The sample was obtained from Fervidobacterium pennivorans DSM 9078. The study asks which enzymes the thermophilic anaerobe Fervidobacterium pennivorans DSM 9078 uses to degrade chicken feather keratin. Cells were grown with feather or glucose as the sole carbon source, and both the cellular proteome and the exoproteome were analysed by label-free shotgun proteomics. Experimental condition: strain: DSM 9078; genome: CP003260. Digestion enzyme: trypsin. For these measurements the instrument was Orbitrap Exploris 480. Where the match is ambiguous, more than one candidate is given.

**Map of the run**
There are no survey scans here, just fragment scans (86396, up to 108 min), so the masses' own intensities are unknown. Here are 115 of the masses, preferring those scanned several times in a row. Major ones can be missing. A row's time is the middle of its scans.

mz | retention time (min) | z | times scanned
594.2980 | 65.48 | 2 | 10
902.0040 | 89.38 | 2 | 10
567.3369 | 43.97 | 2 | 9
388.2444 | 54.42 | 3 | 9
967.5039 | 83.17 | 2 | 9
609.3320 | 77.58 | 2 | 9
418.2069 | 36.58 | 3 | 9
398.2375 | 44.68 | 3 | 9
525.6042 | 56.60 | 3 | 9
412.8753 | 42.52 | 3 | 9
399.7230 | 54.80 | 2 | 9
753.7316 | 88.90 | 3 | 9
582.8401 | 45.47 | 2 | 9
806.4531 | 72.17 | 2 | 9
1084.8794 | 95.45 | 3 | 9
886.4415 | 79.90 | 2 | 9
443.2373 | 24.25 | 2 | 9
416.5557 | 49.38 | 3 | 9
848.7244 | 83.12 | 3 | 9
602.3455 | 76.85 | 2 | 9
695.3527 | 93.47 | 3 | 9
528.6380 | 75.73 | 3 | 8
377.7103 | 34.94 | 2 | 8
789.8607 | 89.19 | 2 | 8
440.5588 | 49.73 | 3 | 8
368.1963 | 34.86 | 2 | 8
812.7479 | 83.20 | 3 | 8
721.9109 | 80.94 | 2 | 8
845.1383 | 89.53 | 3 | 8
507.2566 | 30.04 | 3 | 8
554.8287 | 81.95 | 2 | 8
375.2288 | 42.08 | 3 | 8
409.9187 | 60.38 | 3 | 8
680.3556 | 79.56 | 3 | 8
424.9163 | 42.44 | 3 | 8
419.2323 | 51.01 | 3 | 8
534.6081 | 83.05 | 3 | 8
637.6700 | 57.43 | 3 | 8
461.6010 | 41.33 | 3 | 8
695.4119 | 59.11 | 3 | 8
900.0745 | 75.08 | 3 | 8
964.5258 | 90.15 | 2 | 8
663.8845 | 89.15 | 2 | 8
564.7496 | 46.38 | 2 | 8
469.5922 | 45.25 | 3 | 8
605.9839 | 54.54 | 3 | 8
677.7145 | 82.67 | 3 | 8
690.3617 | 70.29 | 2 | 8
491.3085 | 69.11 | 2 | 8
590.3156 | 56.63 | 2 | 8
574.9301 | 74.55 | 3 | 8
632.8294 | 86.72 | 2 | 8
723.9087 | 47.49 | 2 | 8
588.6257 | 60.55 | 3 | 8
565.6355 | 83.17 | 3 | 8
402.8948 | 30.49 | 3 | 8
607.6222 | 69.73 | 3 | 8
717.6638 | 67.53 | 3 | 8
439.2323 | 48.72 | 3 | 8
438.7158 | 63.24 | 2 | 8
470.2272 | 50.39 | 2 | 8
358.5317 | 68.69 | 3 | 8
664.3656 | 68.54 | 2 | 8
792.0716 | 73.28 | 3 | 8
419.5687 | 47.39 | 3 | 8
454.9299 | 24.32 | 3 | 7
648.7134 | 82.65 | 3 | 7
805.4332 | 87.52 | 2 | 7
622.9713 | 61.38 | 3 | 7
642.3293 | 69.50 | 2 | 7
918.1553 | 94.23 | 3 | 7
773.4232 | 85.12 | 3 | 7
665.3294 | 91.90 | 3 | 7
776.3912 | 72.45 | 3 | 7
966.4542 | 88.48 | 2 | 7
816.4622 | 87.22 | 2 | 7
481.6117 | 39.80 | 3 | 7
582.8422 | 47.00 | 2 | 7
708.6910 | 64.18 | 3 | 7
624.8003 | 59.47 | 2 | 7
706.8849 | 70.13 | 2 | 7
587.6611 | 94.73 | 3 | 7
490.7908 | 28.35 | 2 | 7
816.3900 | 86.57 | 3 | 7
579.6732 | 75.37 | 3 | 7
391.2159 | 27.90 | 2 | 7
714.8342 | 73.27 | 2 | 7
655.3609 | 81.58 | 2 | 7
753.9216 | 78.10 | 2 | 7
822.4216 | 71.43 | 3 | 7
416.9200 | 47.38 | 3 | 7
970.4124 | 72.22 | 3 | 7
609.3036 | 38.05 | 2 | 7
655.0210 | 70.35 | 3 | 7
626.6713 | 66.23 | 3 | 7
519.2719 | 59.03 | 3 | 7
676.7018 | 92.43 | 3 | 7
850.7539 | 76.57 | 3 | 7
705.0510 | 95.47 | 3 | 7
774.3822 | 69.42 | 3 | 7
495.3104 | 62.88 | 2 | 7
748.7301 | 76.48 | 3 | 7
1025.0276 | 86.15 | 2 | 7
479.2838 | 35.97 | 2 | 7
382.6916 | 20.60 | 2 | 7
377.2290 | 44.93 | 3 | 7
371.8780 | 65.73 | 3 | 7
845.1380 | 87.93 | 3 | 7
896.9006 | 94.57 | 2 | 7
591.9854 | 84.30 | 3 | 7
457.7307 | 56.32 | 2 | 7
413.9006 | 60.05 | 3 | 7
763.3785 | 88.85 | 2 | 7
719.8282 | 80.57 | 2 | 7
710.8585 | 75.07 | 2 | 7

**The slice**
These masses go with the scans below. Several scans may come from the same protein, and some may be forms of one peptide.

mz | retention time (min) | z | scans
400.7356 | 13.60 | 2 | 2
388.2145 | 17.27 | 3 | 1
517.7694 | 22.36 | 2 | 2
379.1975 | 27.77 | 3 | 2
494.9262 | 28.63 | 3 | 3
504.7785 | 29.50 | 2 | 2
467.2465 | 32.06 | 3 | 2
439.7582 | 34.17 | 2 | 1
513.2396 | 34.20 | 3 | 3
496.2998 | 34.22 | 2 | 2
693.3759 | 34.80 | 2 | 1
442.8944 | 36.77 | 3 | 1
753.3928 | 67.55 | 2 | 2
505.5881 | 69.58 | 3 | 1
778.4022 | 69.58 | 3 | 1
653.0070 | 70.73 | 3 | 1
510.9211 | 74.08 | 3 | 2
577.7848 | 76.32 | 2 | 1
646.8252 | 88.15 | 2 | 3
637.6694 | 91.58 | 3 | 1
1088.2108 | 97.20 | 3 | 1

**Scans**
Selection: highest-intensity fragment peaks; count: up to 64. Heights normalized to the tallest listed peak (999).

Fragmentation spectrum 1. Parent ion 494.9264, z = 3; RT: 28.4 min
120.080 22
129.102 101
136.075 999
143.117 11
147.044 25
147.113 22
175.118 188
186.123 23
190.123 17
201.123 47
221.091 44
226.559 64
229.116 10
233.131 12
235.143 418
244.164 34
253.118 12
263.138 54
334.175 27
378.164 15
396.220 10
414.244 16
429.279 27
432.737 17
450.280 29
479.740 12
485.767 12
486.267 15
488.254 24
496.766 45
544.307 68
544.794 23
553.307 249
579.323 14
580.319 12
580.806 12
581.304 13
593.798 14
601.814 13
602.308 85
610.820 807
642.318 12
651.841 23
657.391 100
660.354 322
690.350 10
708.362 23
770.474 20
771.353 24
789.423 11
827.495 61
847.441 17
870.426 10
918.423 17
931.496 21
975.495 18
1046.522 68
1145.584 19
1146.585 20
Peaks accounted for:
- y1, 175.118
- y3, 450.280
- y4, 579.323
- y5, 708.362
- y6²⁺, 432.737
- y7²⁺, 496.766
- y8²⁺, 553.307
- y9²⁺, 610.820
- y10²⁺, 660.354
- b2, 263.138
- b3, 378.164
- y5-H2O, 690.350
- y6-NH3, 847.441
- y7-NH3, 975.495
- y7-NH3²⁺, 488.254
- y8-H2O²⁺, 544.307
- y8-NH3²⁺, 544.794
- y9-H2O²⁺, 601.814
- y9-NH3²⁺, 602.308
- y10-NH3²⁺, 651.841
- a2, 235.143
- int. DI-CO, 201.123
- int. DI, 229.116
- immonium F, 120.080
- immonium Y, 136.075
Sequence: YVDIQREEFKR - 0.99
Protein: Isoleucine--tRNA ligase (ileS, Q9XDB4)
Looks chimeric with: YGILDGKPK, charge 2, m/z 495.78; its peaks: y1 147.113, b2 221.091, y2 244.164, b3 334.175, y4 429.279, y6 657.391, y7 770.474, y8 827.495

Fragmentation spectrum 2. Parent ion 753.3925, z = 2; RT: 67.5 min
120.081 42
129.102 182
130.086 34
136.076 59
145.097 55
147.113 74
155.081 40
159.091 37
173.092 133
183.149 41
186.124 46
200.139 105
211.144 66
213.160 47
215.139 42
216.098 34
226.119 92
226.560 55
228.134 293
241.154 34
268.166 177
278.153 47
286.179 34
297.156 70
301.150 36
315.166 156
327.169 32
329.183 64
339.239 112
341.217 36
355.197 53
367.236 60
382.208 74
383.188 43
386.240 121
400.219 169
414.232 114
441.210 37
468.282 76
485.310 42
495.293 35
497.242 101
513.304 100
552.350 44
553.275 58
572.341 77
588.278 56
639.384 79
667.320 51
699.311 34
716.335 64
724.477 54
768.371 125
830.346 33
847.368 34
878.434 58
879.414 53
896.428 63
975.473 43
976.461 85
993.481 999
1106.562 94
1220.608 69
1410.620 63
Peaks accounted for:
- y1, 147.113
- y2, 278.153
- y4, 553.275
- y5, 667.320
- y6, 768.371
- y7, 896.428
- y8, 993.481
- y8²⁺, 497.242
- y9, 1106.562
- y10, 1220.608
- b2, 173.092
- b3, 286.179
- b4, 400.219
- b5, 513.304
- y1-H2O, 129.102
- y1-NH3, 130.086
- y8-H2O, 975.473
- y8-NH3, 976.461
- b2-H2O, 155.081
- b3-H2O, 268.166
- b4-H2O, 382.208
- b4-NH3, 383.188
- b5-H2O, 495.293
- a2, 145.097
- a5, 485.310
- int. LP-CO, 183.149
- int. LN-CO, 200.139
- int. LP, 211.144
- int. TL, 215.139
- int. TN, 216.098
- int. PQ, 226.119
- int. LN, 228.134
- int. TLN, 329.183
- int. LNL, 341.217
- int. PQTN, 441.210
- int. PQTNF, 588.278
- int. PQTNFQ, 716.335
- immonium F, 120.081
Sequence: ATLNLPQTNFQMK - 0.99
Protein: Isoleucine--tRNA ligase (ileS, Q9XDB4)

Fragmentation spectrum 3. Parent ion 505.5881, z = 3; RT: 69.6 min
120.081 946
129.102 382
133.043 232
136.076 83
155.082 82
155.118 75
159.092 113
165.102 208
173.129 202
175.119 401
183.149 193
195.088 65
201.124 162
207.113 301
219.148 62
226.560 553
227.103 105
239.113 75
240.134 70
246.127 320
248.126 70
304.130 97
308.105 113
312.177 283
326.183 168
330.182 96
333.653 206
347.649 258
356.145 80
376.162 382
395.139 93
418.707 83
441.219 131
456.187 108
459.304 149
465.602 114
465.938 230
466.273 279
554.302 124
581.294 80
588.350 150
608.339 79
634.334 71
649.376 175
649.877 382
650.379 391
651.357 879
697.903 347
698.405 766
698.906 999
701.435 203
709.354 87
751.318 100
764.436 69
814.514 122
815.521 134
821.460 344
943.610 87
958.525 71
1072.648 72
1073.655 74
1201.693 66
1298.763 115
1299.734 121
Peaks accounted for:
- y1, 175.119
- y2, 312.177
- y3, 441.219
- y4, 554.302
- y5, 651.357
- y5²⁺, 326.183
- y6, 764.436
- y7, 821.460
- y8, 958.525
- y12²⁺, 709.354
- b2, 155.082
- b4, 456.187
- b6²⁺, 347.649
- b7, 751.318
- b7²⁺, 376.162
- y5-NH3, 634.334
- immonium W, 159.092
Sequence: PGWDTHGLPIEHR - 0.99
Protein: Isoleucine--tRNA ligase (ileS, Q9XDB4)

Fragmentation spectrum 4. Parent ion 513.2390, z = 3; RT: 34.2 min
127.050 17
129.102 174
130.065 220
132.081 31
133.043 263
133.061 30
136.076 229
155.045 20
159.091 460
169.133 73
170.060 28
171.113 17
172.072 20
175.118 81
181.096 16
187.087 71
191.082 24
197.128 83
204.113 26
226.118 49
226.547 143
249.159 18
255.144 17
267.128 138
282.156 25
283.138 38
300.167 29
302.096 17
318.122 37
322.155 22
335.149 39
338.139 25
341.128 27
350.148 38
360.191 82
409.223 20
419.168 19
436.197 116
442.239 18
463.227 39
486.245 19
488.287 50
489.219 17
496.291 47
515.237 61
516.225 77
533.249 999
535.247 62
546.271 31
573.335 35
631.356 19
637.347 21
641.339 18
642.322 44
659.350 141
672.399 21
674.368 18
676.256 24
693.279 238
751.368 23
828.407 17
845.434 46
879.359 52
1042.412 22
Peaks accounted for:
- y1, 175.118
- y2, 335.149
- y3, 436.197
- y4, 533.249
- y4²⁺, 267.128
- y5, 693.279
- y6, 879.359
- b2, 172.072
- b3, 300.167
- b5, 496.291
- b6, 659.350
- b7, 845.434
- y2-NH3, 318.122
- y3-NH3, 419.168
- y4-H2O, 515.237
- y4-NH3, 516.225
- y5-NH3, 676.256
- y5-H2O²⁺, 338.139
- b2-NH3, 155.045
- b3-H2O, 282.156
- b3-NH3, 283.138
- b6-H2O, 641.339
- b6-NH3, 642.322
- b7-NH3, 828.407
- a6, 631.356
- int. PV-CO, 169.133
- int. PV, 197.128
- int. YW-CO, 322.155
- int. YW, 350.148
- int. PVY, 360.191
- int. KPVY, 488.287
- int. PVYW, 546.271
- immonium C(cam), 133.043
- immonium Y, 136.076
- immonium W, 159.091
Sequence: GNKPVYWC(cam)PTC(cam)R - 0.99
Protein: Isoleucine--tRNA ligase (ileS, Q9XDB4)

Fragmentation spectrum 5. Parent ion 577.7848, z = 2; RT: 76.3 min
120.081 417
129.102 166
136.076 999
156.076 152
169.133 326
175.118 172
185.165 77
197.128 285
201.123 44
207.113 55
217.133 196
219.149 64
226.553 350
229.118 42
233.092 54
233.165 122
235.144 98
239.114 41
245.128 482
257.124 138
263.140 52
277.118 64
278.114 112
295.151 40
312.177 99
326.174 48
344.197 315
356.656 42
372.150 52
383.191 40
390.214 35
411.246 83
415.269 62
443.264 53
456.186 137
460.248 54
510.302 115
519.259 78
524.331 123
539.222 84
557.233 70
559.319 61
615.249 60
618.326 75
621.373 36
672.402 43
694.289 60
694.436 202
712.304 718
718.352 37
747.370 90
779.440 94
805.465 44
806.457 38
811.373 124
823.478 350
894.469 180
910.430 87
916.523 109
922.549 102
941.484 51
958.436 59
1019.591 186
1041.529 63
Peaks accounted for:
- y1, 156.076
- y2, 257.124
- y3, 372.150
- y5, 615.249
- y6, 712.304
- y6²⁺, 356.656
- y7, 811.373
- y8, 958.436
- b2, 197.128
- b3, 344.197
- b4, 443.264
- y2-H2O, 239.114
- y6-H2O, 694.289
- a2, 169.133
- a4, 415.269
- int. PGWD, 456.186
- int. PGWDT, 557.233
- immonium F, 120.081
Sequence: VPFVPGWDTH - 0.99
Protein: Isoleucine--tRNA ligase (ileS, Q9XDB4)

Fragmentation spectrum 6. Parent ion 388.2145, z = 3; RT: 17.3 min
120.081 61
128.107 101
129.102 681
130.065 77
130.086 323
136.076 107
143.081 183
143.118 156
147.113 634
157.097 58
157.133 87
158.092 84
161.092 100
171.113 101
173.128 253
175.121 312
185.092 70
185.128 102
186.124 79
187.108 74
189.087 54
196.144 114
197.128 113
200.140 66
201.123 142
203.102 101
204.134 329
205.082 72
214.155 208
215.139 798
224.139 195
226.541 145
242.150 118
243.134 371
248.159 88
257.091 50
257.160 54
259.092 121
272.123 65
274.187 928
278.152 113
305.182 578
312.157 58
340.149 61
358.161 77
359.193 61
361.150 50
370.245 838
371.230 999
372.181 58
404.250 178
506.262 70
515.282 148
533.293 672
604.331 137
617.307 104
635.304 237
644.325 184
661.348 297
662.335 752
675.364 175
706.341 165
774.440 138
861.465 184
Peaks accounted for:
- y1, 147.113
- y5, 604.331
- y6, 661.348
- y7, 774.440
- y8, 861.465
- b2, 201.123
- y1-H2O, 129.102
- y1-NH3, 130.086
- y6-NH3, 644.325
- a2, 173.128
Sequence: VTTSLGEEAKK - 0.98
Protein: Isoleucine--tRNA ligase (ileS, Q9XDB4)
Looks chimeric with: AAEEVMK, charge 2, m/z 389.19; its peaks: b2 143.081, b3 272.123, y2 278.152, y4 506.262, y5 635.304, y6 706.341

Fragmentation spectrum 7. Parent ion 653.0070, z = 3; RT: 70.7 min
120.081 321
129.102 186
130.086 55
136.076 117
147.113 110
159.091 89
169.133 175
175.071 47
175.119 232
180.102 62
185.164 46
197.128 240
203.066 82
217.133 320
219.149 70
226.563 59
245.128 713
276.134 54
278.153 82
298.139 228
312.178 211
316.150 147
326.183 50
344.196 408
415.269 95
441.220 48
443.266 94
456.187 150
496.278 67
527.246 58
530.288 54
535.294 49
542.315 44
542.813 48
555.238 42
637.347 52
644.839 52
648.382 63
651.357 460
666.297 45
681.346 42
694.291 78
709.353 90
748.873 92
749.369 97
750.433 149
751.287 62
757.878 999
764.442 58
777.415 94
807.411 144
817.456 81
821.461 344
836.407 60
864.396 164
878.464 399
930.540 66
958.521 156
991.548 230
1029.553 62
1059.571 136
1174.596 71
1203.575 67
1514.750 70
Compared with scan 3, this peptide measures about 442.26 Da heavier. The peaks in common include that scan's y2, y3, y5, y5²⁺, y6, y7, y8 and y12²⁺.
Peaks accounted for:
- y1, 175.119
- y2, 312.178
- y3, 441.220
- y5, 651.357
- y5²⁺, 326.183
- y6, 764.442
- y7, 821.461
- y8, 958.521
- y9, 1059.571
- y9²⁺, 530.288
- y10, 1174.596
- y12²⁺, 709.353
- y13, 1514.750
- y13²⁺, 757.878
- y14²⁺, 807.411
- b2, 197.128
- b3, 344.196
- b4, 443.266
- y13-H2O²⁺, 748.873
- y13-NH3²⁺, 749.369
- a2, 169.133
- a4, 415.269
- int. PF-CO, 217.133
- int. PF, 245.128
- int. PGWD, 456.187
- int. PGWDTH, 694.291
- immonium F, 120.081
- immonium W, 159.091
Sequence: VPFVPGWDTHGLPIEHR - 0.99
Protein: Isoleucine--tRNA ligase (ileS, Q9XDB4)

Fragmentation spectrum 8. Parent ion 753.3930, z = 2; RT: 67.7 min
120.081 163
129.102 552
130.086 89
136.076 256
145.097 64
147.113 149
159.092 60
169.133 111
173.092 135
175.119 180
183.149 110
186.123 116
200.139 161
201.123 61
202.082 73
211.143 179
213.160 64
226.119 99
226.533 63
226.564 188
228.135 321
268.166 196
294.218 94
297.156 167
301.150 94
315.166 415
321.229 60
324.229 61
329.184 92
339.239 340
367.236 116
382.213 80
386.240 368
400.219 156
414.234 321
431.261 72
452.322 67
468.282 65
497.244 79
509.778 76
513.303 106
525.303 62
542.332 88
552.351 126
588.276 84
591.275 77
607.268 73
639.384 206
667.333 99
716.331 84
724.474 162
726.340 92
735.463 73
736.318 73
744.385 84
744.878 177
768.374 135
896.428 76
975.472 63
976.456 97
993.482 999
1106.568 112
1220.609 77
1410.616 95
The same precursor as scan 2 and at about the same time. Recurring here: scan 2's b5, y1, y6, y7, y8, y8²⁺, y9 and y10.
Peaks accounted for:
- y1, 147.113
- y6, 768.374
- y7, 896.428
- y8, 993.482
- y8²⁺, 497.244
- y9, 1106.568
- y10, 1220.609
- b2, 173.092
- b4, 400.219
- b5, 513.303
- y1-H2O, 129.102
- y1-NH3, 130.086
- y8-H2O, 975.472
- y8-NH3, 976.456
- b3-H2O, 268.166
- b4-H2O, 382.213
- a2, 145.097
- precursor-H2O²⁺, 744.385
- precursor-NH3²⁺, 744.878
- int. TLN, 329.184
- int. PQTNF, 588.276
- immonium F, 120.081
Sequence: ATLNLPQTNFQMK - 0.99
Protein: Isoleucine--tRNA ligase (ileS, Q9XDB4)

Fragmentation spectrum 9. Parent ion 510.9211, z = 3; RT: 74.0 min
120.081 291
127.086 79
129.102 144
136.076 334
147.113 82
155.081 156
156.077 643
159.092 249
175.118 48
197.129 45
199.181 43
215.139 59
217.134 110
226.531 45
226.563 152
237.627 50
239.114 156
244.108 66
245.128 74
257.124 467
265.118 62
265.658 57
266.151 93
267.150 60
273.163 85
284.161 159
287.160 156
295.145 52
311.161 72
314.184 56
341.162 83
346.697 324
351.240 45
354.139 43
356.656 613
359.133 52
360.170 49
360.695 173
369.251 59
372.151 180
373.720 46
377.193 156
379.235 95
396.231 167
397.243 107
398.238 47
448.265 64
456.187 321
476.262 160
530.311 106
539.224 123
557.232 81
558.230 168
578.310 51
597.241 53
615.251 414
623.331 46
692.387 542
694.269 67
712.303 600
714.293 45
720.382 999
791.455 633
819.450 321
Compared with scan 5, this peptide measures about 376.19 Da heavier. The peaks in common include scan 5's y1, y2, y3, y5, y6 and y6²⁺. Moved by the same mass: that scan's b3 to 720.382 (b6 here), b4 to 819.450 (b7 here).
Peaks accounted for:
- y1, 156.077
- y2, 257.124
- y3, 372.151
- y4, 558.230
- y5, 615.251
- y6, 712.303
- y6²⁺, 356.656
- b3, 377.193
- b4, 476.262
- b5²⁺, 287.160
- b6, 720.382
- b6²⁺, 360.695
- b7, 819.450
- y2-H2O, 239.114
- y3-H2O, 354.139
- y5-H2O, 597.241
- b3-NH3, 360.170
- a4, 448.265
- a6, 692.387
- a7, 791.455
- int. PG-CO, 127.086
- int. PG, 155.081
- int. VP, 197.129
- int. PF-CO, 217.134
- int. GW, 244.108
- int. PF, 245.128
- int. PGW, 341.162
- int. GWD, 359.133
- int. PGWD, 456.187
- int. PGWDT, 557.232
- immonium F, 120.081
- immonium Y, 136.076
- immonium W, 159.092
Sequence: GYRVPFVPGWDTH - 0.99
Protein: Isoleucine--tRNA ligase (ileS, Q9XDB4)

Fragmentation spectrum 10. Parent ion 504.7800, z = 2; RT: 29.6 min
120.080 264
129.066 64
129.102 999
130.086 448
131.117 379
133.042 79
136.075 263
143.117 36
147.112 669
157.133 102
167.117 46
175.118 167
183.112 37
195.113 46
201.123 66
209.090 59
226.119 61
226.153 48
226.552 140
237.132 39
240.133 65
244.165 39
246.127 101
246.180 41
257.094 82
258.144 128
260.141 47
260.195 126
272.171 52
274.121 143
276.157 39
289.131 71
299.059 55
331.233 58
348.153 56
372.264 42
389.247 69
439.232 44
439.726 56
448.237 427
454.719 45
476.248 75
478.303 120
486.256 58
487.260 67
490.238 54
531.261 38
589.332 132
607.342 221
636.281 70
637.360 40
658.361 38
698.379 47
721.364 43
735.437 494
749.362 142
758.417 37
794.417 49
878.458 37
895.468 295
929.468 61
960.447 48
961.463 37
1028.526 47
Peaks accounted for:
- y1, 147.112
- y2, 260.195
- y3, 331.233
- y4, 478.303
- y5, 607.342
- y6, 735.437
- y7, 895.468
- y7²⁺, 448.237
- b2, 274.121
- b4, 531.261
- b6, 749.362
- y1-H2O, 129.102
- y1-NH3, 130.086
- y5-H2O, 589.332
- y7-H2O²⁺, 439.232
- y7-NH3²⁺, 439.726
- a2, 246.127
- a6, 721.364
- int. KE-H2O, 240.133
- int. KE, 258.144
- int. C(cam)K, 289.131
- int. EFA, 348.153
- int. KEFA, 476.248
- immonium F, 120.080
- immonium C(cam), 133.042
Sequence: LC(cam)KEFALK - 0.99
Protein: Isoleucine--tRNA ligase (ileS, Q9XDB4)

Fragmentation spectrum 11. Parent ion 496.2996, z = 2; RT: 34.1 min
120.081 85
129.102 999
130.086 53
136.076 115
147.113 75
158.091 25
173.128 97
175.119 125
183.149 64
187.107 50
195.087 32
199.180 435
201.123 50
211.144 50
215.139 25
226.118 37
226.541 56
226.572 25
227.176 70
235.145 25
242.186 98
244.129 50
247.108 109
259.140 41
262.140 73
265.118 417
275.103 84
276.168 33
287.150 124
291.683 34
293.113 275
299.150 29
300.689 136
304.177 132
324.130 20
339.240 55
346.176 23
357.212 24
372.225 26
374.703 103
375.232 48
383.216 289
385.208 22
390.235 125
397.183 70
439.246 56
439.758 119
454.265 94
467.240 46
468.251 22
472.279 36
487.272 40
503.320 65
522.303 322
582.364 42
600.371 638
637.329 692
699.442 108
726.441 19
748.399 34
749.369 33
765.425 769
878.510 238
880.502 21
Peaks accounted for:
- y1, 175.119
- y2, 276.168
- y3, 375.232
- y4, 522.303
- y5, 637.329
- y6, 765.425
- y6²⁺, 383.216
- y7, 878.510
- y7²⁺, 439.758
- b2, 227.176
- y1-NH3, 158.091
- y2-NH3, 259.140
- y6-NH3, 748.399
- y6-NH3²⁺, 374.703
- a2, 199.180
- int. VT-CO, 173.128
- int. VT, 201.123
- int. LK, 242.186
- int. KD, 244.129
- int. LKD, 357.212
- immonium F, 120.081
Sequence: ILKDFVTR - 0.99
Protein: Isoleucine--tRNA ligase (ileS, Q9XDB4)

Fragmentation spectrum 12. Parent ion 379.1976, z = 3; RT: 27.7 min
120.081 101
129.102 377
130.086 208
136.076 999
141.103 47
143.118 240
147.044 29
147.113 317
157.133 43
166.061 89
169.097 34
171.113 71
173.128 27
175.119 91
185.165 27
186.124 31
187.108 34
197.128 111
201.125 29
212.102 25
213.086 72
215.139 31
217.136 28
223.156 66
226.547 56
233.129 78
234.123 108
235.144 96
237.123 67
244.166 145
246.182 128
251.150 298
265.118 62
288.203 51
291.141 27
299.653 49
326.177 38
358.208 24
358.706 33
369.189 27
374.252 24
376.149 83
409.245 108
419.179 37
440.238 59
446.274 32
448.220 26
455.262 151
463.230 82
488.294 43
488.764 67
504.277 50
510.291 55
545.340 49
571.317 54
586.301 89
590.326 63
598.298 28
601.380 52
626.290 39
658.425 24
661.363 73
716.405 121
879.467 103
Peaks accounted for:
- y1, 147.113
- y2, 246.182
- y3, 409.245
- y4, 510.291
- b2, 251.150
- b4, 463.230
- b5, 626.290
- y1-H2O, 129.102
- y1-NH3, 130.086
- a2, 223.156
- a5, 598.298
- int. PDY, 376.149
- immonium Y, 136.076
Sequence: LHPDYTYVK - 0.99
Protein: Isoleucine--tRNA ligase (ileS, Q9XDB4)

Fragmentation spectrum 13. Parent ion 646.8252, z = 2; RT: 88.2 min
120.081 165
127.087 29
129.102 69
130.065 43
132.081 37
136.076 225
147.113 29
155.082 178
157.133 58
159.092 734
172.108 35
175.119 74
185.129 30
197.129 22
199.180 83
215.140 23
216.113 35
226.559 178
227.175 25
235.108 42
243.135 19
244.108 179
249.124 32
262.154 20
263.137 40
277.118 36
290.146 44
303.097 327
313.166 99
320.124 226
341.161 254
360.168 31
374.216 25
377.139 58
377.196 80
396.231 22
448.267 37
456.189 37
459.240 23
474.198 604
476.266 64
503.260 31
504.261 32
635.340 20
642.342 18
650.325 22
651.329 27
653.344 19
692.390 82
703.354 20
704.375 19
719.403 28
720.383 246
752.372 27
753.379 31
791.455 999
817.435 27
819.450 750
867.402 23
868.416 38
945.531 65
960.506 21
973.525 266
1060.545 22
Against scan 9, this peptide measures about 238.11 Da lighter. The peaks in common include that scan's b3, b4, b6 and b7. Moved by the same mass: scan 9's y4 to 320.124 (y2 here), y6 to 474.198 (y4 here).
Peaks accounted for:
- y2, 320.124
- y4, 474.198
- b3, 377.196
- b4, 476.266
- b6, 720.383
- b7, 819.450
- b9, 973.525
- y4-H2O, 456.189
- b3-NH3, 360.168
- b6-NH3, 703.354
- a4, 448.267
- a6, 692.390
- a7, 791.455
- a9, 945.531
- int. PG-CO, 127.087
- int. PG, 155.082
- int. VP, 197.129
- int. GW-CO, 216.113
- int. GW, 244.108
- int. PGW, 341.161
- immonium F, 120.081
- immonium Y, 136.076
- immonium W, 159.092
Sequence: GYRVPFVPGWD - 0.99
Protein: Isoleucine--tRNA ligase (ileS, Q9XDB4)

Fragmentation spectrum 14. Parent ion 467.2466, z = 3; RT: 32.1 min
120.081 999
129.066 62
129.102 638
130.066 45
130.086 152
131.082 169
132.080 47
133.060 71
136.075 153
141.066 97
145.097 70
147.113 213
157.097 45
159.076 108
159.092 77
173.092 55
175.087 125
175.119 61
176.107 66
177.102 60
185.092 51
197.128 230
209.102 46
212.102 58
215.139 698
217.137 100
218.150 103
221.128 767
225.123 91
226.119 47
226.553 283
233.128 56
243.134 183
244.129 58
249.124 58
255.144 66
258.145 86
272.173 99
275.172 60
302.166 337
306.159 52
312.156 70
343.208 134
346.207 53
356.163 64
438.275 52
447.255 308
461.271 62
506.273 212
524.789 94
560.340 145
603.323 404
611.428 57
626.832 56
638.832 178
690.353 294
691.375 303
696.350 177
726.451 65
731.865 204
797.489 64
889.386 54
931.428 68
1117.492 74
Peaks accounted for:
- y1, 147.113
- y3, 438.275
- y9²⁺, 626.832
- y1-H2O, 129.102
- y1-NH3, 130.086
- y8-H2O²⁺, 524.789
- a2, 306.159
- immonium F, 120.081
- immonium Y, 136.075
- immonium W, 159.092
Sequence: FWEEKEIYKK - 0.90
Protein: Isoleucine--tRNA ligase (ileS, Q9XDB4)
Looks chimeric with: ELSPYAPR, charge 2, m/z 466.75; its peaks: y1 175.119, b2 243.134, y2 272.173, y3 343.208, y4 506.273, y5 603.323, y6 690.353

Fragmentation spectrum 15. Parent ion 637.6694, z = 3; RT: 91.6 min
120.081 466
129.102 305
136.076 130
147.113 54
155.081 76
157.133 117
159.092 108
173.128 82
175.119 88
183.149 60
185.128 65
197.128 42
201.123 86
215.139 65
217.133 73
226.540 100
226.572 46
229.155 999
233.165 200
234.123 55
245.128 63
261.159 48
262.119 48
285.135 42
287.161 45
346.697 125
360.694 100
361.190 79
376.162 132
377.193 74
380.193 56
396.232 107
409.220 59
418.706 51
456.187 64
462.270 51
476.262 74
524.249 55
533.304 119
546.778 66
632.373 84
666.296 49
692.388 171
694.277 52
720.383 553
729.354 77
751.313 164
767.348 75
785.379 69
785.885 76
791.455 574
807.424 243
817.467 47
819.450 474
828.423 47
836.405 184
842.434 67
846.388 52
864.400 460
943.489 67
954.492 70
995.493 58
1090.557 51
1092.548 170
Compared with scan 9, this peptide measures about 380.24 Da heavier. The peaks in common include scan 9's b3, b4, b5²⁺, b6, b6²⁺ and b7. Shifted by that mass, divided by the ion's charge: scan 9's y5 to 995.493 (y9 here), y6 to 1092.548 (y10 here), y6²⁺ to 546.778 (y10²⁺ here).
Peaks accounted for:
- y2, 229.155
- y9, 995.493
- y10, 1092.548
- y10²⁺, 546.778
- b3, 377.193
- b4, 476.262
- b5²⁺, 287.161
- b6, 720.383
- b6²⁺, 360.694
- b7, 819.450
- b14²⁺, 785.379
- a6, 692.388
- a7, 791.455
- int. THGL, 409.220
- int. PGWD, 456.187
- immonium F, 120.081
- immonium Y, 136.076
- immonium W, 159.092
- b14²⁺ iso1, 785.885
Sequence: GYRVPFVPGWDTHGLPI - 0.99
Protein: Isoleucine--tRNA ligase (ileS, Q9XDB4)

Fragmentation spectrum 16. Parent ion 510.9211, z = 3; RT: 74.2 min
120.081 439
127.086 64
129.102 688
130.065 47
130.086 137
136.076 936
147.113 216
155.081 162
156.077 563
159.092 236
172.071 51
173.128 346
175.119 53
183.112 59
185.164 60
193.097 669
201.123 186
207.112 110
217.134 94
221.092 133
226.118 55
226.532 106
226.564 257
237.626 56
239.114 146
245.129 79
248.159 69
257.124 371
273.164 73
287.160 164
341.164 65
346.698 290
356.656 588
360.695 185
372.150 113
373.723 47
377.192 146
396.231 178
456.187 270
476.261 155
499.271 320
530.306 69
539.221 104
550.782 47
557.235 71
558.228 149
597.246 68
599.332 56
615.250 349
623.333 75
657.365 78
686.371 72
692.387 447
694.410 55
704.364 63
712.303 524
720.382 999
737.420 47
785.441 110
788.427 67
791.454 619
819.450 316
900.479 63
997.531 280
The same precursor as scan 9 and at about the same time. Recurring here: that scan's b7, y1, y2, y3, y4, y5, y6 and y6²⁺.
Peaks accounted for:
- y1, 156.077
- y2, 257.124
- y3, 372.150
- y4, 558.228
- y5, 615.250
- y6, 712.303
- y6²⁺, 356.656
- b2, 221.092
- b3, 377.192
- b4, 476.261
- b5²⁺, 287.160
- b6, 720.382
- b6²⁺, 360.695
- b7, 819.450
- y2-H2O, 239.114
- y5-H2O, 597.246
- a2, 193.097
- a6, 692.387
- a7, 791.454
- int. PG-CO, 127.086
- int. PG, 155.081
- int. PF-CO, 217.134
- int. PF, 245.129
- int. PGWD, 456.187
- int. PGWDT, 557.235
- immonium F, 120.081
- immonium Y, 136.076
- immonium W, 159.092
Sequence: GYRVPFVPGWDTH - 0.99
Protein: Isoleucine--tRNA ligase (ileS, Q9XDB4)

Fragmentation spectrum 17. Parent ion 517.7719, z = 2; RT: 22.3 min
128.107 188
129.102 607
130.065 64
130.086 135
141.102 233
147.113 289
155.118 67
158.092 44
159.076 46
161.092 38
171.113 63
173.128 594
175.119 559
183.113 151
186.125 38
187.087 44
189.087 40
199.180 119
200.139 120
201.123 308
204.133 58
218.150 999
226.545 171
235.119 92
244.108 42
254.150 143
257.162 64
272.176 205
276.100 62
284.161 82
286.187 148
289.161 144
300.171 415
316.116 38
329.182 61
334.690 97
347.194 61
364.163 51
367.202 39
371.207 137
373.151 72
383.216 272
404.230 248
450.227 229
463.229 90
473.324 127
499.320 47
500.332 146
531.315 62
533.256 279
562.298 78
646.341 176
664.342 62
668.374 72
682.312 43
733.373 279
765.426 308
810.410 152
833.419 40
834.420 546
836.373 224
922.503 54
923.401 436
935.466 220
Compared with scan 6, this peptide measures about 128.09 Da lighter. Recurring here: that scan's b2 and y1. Moved by the same mass: scan 6's y6 to 533.256 (y5 here), y7 to 646.341 (y6 here), y8 to 733.373 (y7 here).
Peaks accounted for:
- y1, 147.113
- y2, 218.150
- y3, 347.194
- y5, 533.256
- y6, 646.341
- y7, 733.373
- y8, 834.420
- y9, 935.466
- b2, 201.123
- y1-H2O, 129.102
- y1-NH3, 130.086
- y2-H2O, 200.139
- y3-H2O, 329.182
- b2-H2O, 183.113
- b3-H2O, 284.161
- a2, 173.128
- int. GEE, 316.116
Sequence: VTTSLGEEAK - 0.99
Protein: Isoleucine--tRNA ligase (ileS, Q9XDB4)

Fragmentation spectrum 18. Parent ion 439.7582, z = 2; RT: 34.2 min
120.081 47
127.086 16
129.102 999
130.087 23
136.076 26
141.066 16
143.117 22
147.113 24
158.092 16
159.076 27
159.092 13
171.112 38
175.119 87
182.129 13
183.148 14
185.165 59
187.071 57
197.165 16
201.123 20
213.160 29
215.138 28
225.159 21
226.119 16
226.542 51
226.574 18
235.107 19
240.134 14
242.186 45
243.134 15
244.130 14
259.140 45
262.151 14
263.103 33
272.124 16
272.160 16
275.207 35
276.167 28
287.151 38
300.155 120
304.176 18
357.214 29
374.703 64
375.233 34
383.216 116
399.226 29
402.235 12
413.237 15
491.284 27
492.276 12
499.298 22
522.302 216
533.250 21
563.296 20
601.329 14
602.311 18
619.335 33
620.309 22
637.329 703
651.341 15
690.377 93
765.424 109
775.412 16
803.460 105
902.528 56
Against scan 11, the neutral mass is about 113.08 Da lighter. Recurring here: that scan's y1, y2, y3, y4, y5, y6 and y6²⁺.
Peaks accounted for:
- y1, 175.119
- y2, 276.167
- y3, 375.233
- y4, 522.302
- y5, 637.329
- y6, 765.424
- y6²⁺, 383.216
- b2, 242.186
- b3, 357.214
- y1-NH3, 158.092
- y2-NH3, 259.140
- y5-NH3, 620.309
- y6-NH3²⁺, 374.703
- b2-NH3, 225.159
- b4-NH3²⁺, 244.130
- int. VT, 201.123
- int. DF-CO, 235.107
- int. DF, 263.103
- immonium F, 120.081
Sequence: LKDFVTR - 0.99
Protein: Isoleucine--tRNA ligase (ileS, Q9XDB4)

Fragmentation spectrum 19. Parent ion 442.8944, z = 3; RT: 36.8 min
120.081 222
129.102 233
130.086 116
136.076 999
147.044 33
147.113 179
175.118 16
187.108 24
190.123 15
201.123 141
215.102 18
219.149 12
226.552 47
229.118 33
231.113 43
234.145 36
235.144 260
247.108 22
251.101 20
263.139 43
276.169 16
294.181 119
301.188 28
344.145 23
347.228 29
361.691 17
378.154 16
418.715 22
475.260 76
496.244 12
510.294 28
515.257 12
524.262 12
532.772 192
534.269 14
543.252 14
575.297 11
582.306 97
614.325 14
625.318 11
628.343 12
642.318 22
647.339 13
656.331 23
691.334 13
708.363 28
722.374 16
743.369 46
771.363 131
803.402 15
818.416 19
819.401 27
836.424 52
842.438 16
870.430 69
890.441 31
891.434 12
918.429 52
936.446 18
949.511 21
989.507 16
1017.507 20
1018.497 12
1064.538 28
Relative to scan 1, the neutral mass is about 156.10 Da lighter. Shared peaks include scan 1's b2. Moved by the same mass, divided by the ion's charge: scan 1's y3 to 294.181 (y2 here), y7²⁺ to 418.715 (y6²⁺ here), y8²⁺ to 475.260 (y7²⁺ here), y9²⁺ to 532.772 (y8²⁺ here), y10²⁺ to 582.306 (y9²⁺ here).
Peaks accounted for:
- y1, 147.113
- y2, 294.181
- y5, 708.363
- y6, 836.424
- y6²⁺, 418.715
- y7, 949.511
- y7²⁺, 475.260
- y8, 1064.538
- y8²⁺, 532.772
- y9²⁺, 582.306
- b2, 263.139
- y1-H2O, 129.102
- y1-NH3, 130.086
- y2-H2O, 276.169
- y5-NH3, 691.334
- y6-H2O, 818.416
- y6-NH3, 819.401
- y8-NH3²⁺, 524.262
- a2, 235.144
- int. VD-CO, 187.108
- int. DI-CO, 201.123
- int. VD, 215.102
- int. DI, 229.118
- int. QREE, 543.252
- immonium F, 120.081
- immonium Y, 136.076
Sequence: YVDIQREEFK - 0.99
Protein: Isoleucine--tRNA ligase (ileS, Q9XDB4)

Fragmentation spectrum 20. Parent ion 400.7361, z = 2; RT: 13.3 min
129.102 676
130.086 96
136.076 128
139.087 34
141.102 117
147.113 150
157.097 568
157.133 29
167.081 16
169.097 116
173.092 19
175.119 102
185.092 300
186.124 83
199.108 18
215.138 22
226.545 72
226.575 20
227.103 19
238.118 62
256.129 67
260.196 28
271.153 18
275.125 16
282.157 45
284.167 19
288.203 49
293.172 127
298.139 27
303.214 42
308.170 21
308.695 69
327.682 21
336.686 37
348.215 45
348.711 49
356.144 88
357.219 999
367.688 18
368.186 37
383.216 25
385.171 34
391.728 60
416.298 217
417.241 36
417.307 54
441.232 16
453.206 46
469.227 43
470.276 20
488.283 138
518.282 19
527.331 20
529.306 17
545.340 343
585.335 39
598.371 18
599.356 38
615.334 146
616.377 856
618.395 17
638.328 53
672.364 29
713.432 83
Peaks accounted for:
- y1, 147.113
- y2, 303.214
- y3, 416.298
- y4, 545.340
- y5, 616.377
- y5²⁺, 308.695
- y6, 713.432
- y6²⁺, 357.219
- b2, 185.092
- b3, 256.129
- b4, 385.171
- b6²⁺, 327.682
- y1-H2O, 129.102
- y1-NH3, 130.086
- y4-H2O, 527.331
- y5-H2O, 598.371
- y5-NH3, 599.356
- y6-H2O²⁺, 348.215
- b2-H2O, 167.081
- b3-H2O, 238.118
- a2, 157.097
- precursor-H2O²⁺, 391.728
- int. PA-CO, 141.102
- int. PA, 169.097
- int. PAE, 298.139
- int. AEIR, 470.276
Sequence: SPAEIRK - 0.99
Protein: Isoleucine--tRNA ligase (ileS, Q9XDB4)

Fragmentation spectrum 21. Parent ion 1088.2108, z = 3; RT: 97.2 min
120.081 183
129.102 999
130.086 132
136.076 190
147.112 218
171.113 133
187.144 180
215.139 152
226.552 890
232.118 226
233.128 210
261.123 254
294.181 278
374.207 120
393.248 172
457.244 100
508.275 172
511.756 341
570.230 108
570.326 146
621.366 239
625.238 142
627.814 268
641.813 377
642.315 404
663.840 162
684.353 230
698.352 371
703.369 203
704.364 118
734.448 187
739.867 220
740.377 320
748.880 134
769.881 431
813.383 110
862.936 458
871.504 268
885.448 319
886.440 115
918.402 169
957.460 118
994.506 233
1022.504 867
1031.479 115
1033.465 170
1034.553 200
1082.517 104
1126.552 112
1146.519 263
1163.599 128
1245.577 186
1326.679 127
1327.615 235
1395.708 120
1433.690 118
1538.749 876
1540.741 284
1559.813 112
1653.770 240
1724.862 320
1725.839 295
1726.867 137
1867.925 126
Peaks accounted for:
- y1, 147.112
- y2, 294.181
- y3, 393.248
- y4, 508.275
- y5, 621.366
- y6, 734.448
- y7, 871.504
- y8, 1034.553
- y9, 1163.599
- y10, 1326.679
- y10²⁺, 663.840
- y12, 1538.749
- y12²⁺, 769.881
- y13, 1653.770
- y15, 1867.925
- b2, 171.113
- b6, 570.326
- b8, 885.448
- b9, 1022.504
- b9²⁺, 511.756
- b11²⁺, 641.813
- b12, 1395.708
- b12²⁺, 698.352
- b13²⁺, 748.880
- b15, 1724.862
- b15²⁺, 862.936
- y1-H2O, 129.102
- y1-NH3, 130.086
- b13-H2O²⁺, 739.867
- b13-NH3²⁺, 740.377
- a9, 994.506
- precursor-NH3³⁺, 1082.517
- int. IT-CO, 187.144
- int. IT, 215.139
- int. PY-CO, 233.128
- int. PY, 261.123
- int. PYI, 374.207
- int. PYITLD, 703.369
- immonium F, 120.081
- immonium Y, 136.076
- b11²⁺ iso1, 642.315
Sequence: LGVKGDWEHPYITLDPDYEYHILDVFK - 0.99
Protein: Isoleucine--tRNA ligase (ileS, Q9XDB4)

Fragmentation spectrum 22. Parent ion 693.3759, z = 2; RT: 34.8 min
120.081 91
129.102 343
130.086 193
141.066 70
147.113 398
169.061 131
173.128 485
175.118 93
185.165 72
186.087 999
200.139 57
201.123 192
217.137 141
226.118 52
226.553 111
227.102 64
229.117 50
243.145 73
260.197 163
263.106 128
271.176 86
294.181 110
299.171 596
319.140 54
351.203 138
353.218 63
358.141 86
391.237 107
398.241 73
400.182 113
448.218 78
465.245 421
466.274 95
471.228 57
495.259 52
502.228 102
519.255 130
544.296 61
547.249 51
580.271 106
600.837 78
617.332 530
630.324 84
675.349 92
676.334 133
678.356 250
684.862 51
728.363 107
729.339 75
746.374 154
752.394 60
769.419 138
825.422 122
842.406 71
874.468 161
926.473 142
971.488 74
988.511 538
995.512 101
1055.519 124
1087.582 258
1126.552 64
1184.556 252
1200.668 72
Peaks accounted for:
- y1, 147.113
- y2, 260.197
- y3, 391.237
- y5, 617.332
- y6, 746.374
- y7, 874.468
- y8, 988.511
- y9, 1087.582
- y9²⁺, 544.296
- y10, 1200.668
- y10²⁺, 600.837
- b2, 186.087
- b3, 299.171
- b4, 398.241
- b7, 769.419
- b9, 995.512
- b10, 1126.552
- y1-H2O, 129.102
- y1-NH3, 130.086
- y6-H2O, 728.363
- y8-NH3, 971.488
- b2-NH3, 169.061
- b5-NH3, 495.259
- b7-NH3, 752.394
- a3, 271.176
- precursor-NH3²⁺, 684.862
- int. EP, 227.102
- int. NK, 243.145
- int. PEM, 358.141
- int. PEML, 471.228
Sequence: ANLVNKEPEMLK - 0.99
Protein: Isoleucine--tRNA ligase (ileS, Q9XDB4)

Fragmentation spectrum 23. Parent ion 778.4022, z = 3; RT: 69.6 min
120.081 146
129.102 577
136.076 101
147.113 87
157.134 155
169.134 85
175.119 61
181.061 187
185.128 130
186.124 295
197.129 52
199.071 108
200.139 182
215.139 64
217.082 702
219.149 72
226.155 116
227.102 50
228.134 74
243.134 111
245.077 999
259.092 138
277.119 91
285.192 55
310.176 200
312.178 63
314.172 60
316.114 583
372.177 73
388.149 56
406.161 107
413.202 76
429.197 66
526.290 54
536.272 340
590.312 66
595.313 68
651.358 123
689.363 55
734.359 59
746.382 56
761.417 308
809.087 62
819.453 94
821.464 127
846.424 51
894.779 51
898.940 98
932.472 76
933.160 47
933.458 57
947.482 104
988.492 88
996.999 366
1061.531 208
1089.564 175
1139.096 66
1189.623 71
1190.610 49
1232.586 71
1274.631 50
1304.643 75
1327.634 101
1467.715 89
Compared with scan 7, this peptide measures about 376.19 Da heavier. Shared peaks include scan 7's y1, y2, y5 and y7. Shifted by that mass: scan 7's b4 to 819.453 (b7 here).
Peaks accounted for:
- y1, 175.119
- y2, 312.178
- y5, 651.358
- y7, 821.464
- b7, 819.453
- b11, 1274.631
- immonium F, 120.081
- immonium Y, 136.076
Sequence: GYRVPFVPGWDTHGLPIEHR - 0.90
Protein: Isoleucine--tRNA ligase (ileS, Q9XDB4)

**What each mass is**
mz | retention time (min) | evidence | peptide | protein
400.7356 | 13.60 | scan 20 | SPAEIRK | ileS
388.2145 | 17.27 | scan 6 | VTTSLGEEAKK | ileS
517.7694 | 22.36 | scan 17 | VTTSLGEEAK | ileS
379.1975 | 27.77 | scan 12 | LHPDYTYVK | ileS
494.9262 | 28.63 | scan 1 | YVDIQREEFKR | ileS
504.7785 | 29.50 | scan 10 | LC(cam)KEFALK | ileS
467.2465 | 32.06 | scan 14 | FWEEKEIYKK | ileS
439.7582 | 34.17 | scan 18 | LKDFVTR | ileS
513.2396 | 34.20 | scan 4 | GNKPVYWC(cam)PTC(cam)R | ileS
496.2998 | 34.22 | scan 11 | ILKDFVTR | ileS
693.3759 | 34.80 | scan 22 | ANLVNKEPEMLK | ileS
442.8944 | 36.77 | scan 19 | YVDIQREEFK | ileS
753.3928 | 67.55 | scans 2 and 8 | ATLNLPQTNFQMK | ileS
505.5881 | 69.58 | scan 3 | PGWDTHGLPIEHR | ileS
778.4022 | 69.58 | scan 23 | GYRVPFVPGWDTHGLPIEHR | ileS
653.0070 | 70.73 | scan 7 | VPFVPGWDTHGLPIEHR | ileS
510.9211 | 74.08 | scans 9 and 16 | GYRVPFVPGWDTH | ileS
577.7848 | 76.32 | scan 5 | VPFVPGWDTH | ileS
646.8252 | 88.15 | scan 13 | GYRVPFVPGWD | ileS
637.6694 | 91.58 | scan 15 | GYRVPFVPGWDTHGLPI | ileS
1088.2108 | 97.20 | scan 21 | LGVKGDWEHPYITLDPDYEYHILDVFK | ileS

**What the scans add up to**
- Scans 1, 2, 3, 4, 5, 6, 7, 8, 9, 10, 11, 12, 13, 14, 15, 16, 17, 18, 19, 20, 21, 22 and 23: 21 peptides of Isoleucine--tRNA ligase (ileS, Q9XDB4). These scans cover residues 5-39, 72-79, 85-115, 117-169, 180-191 and 241-249 of its 912 residues.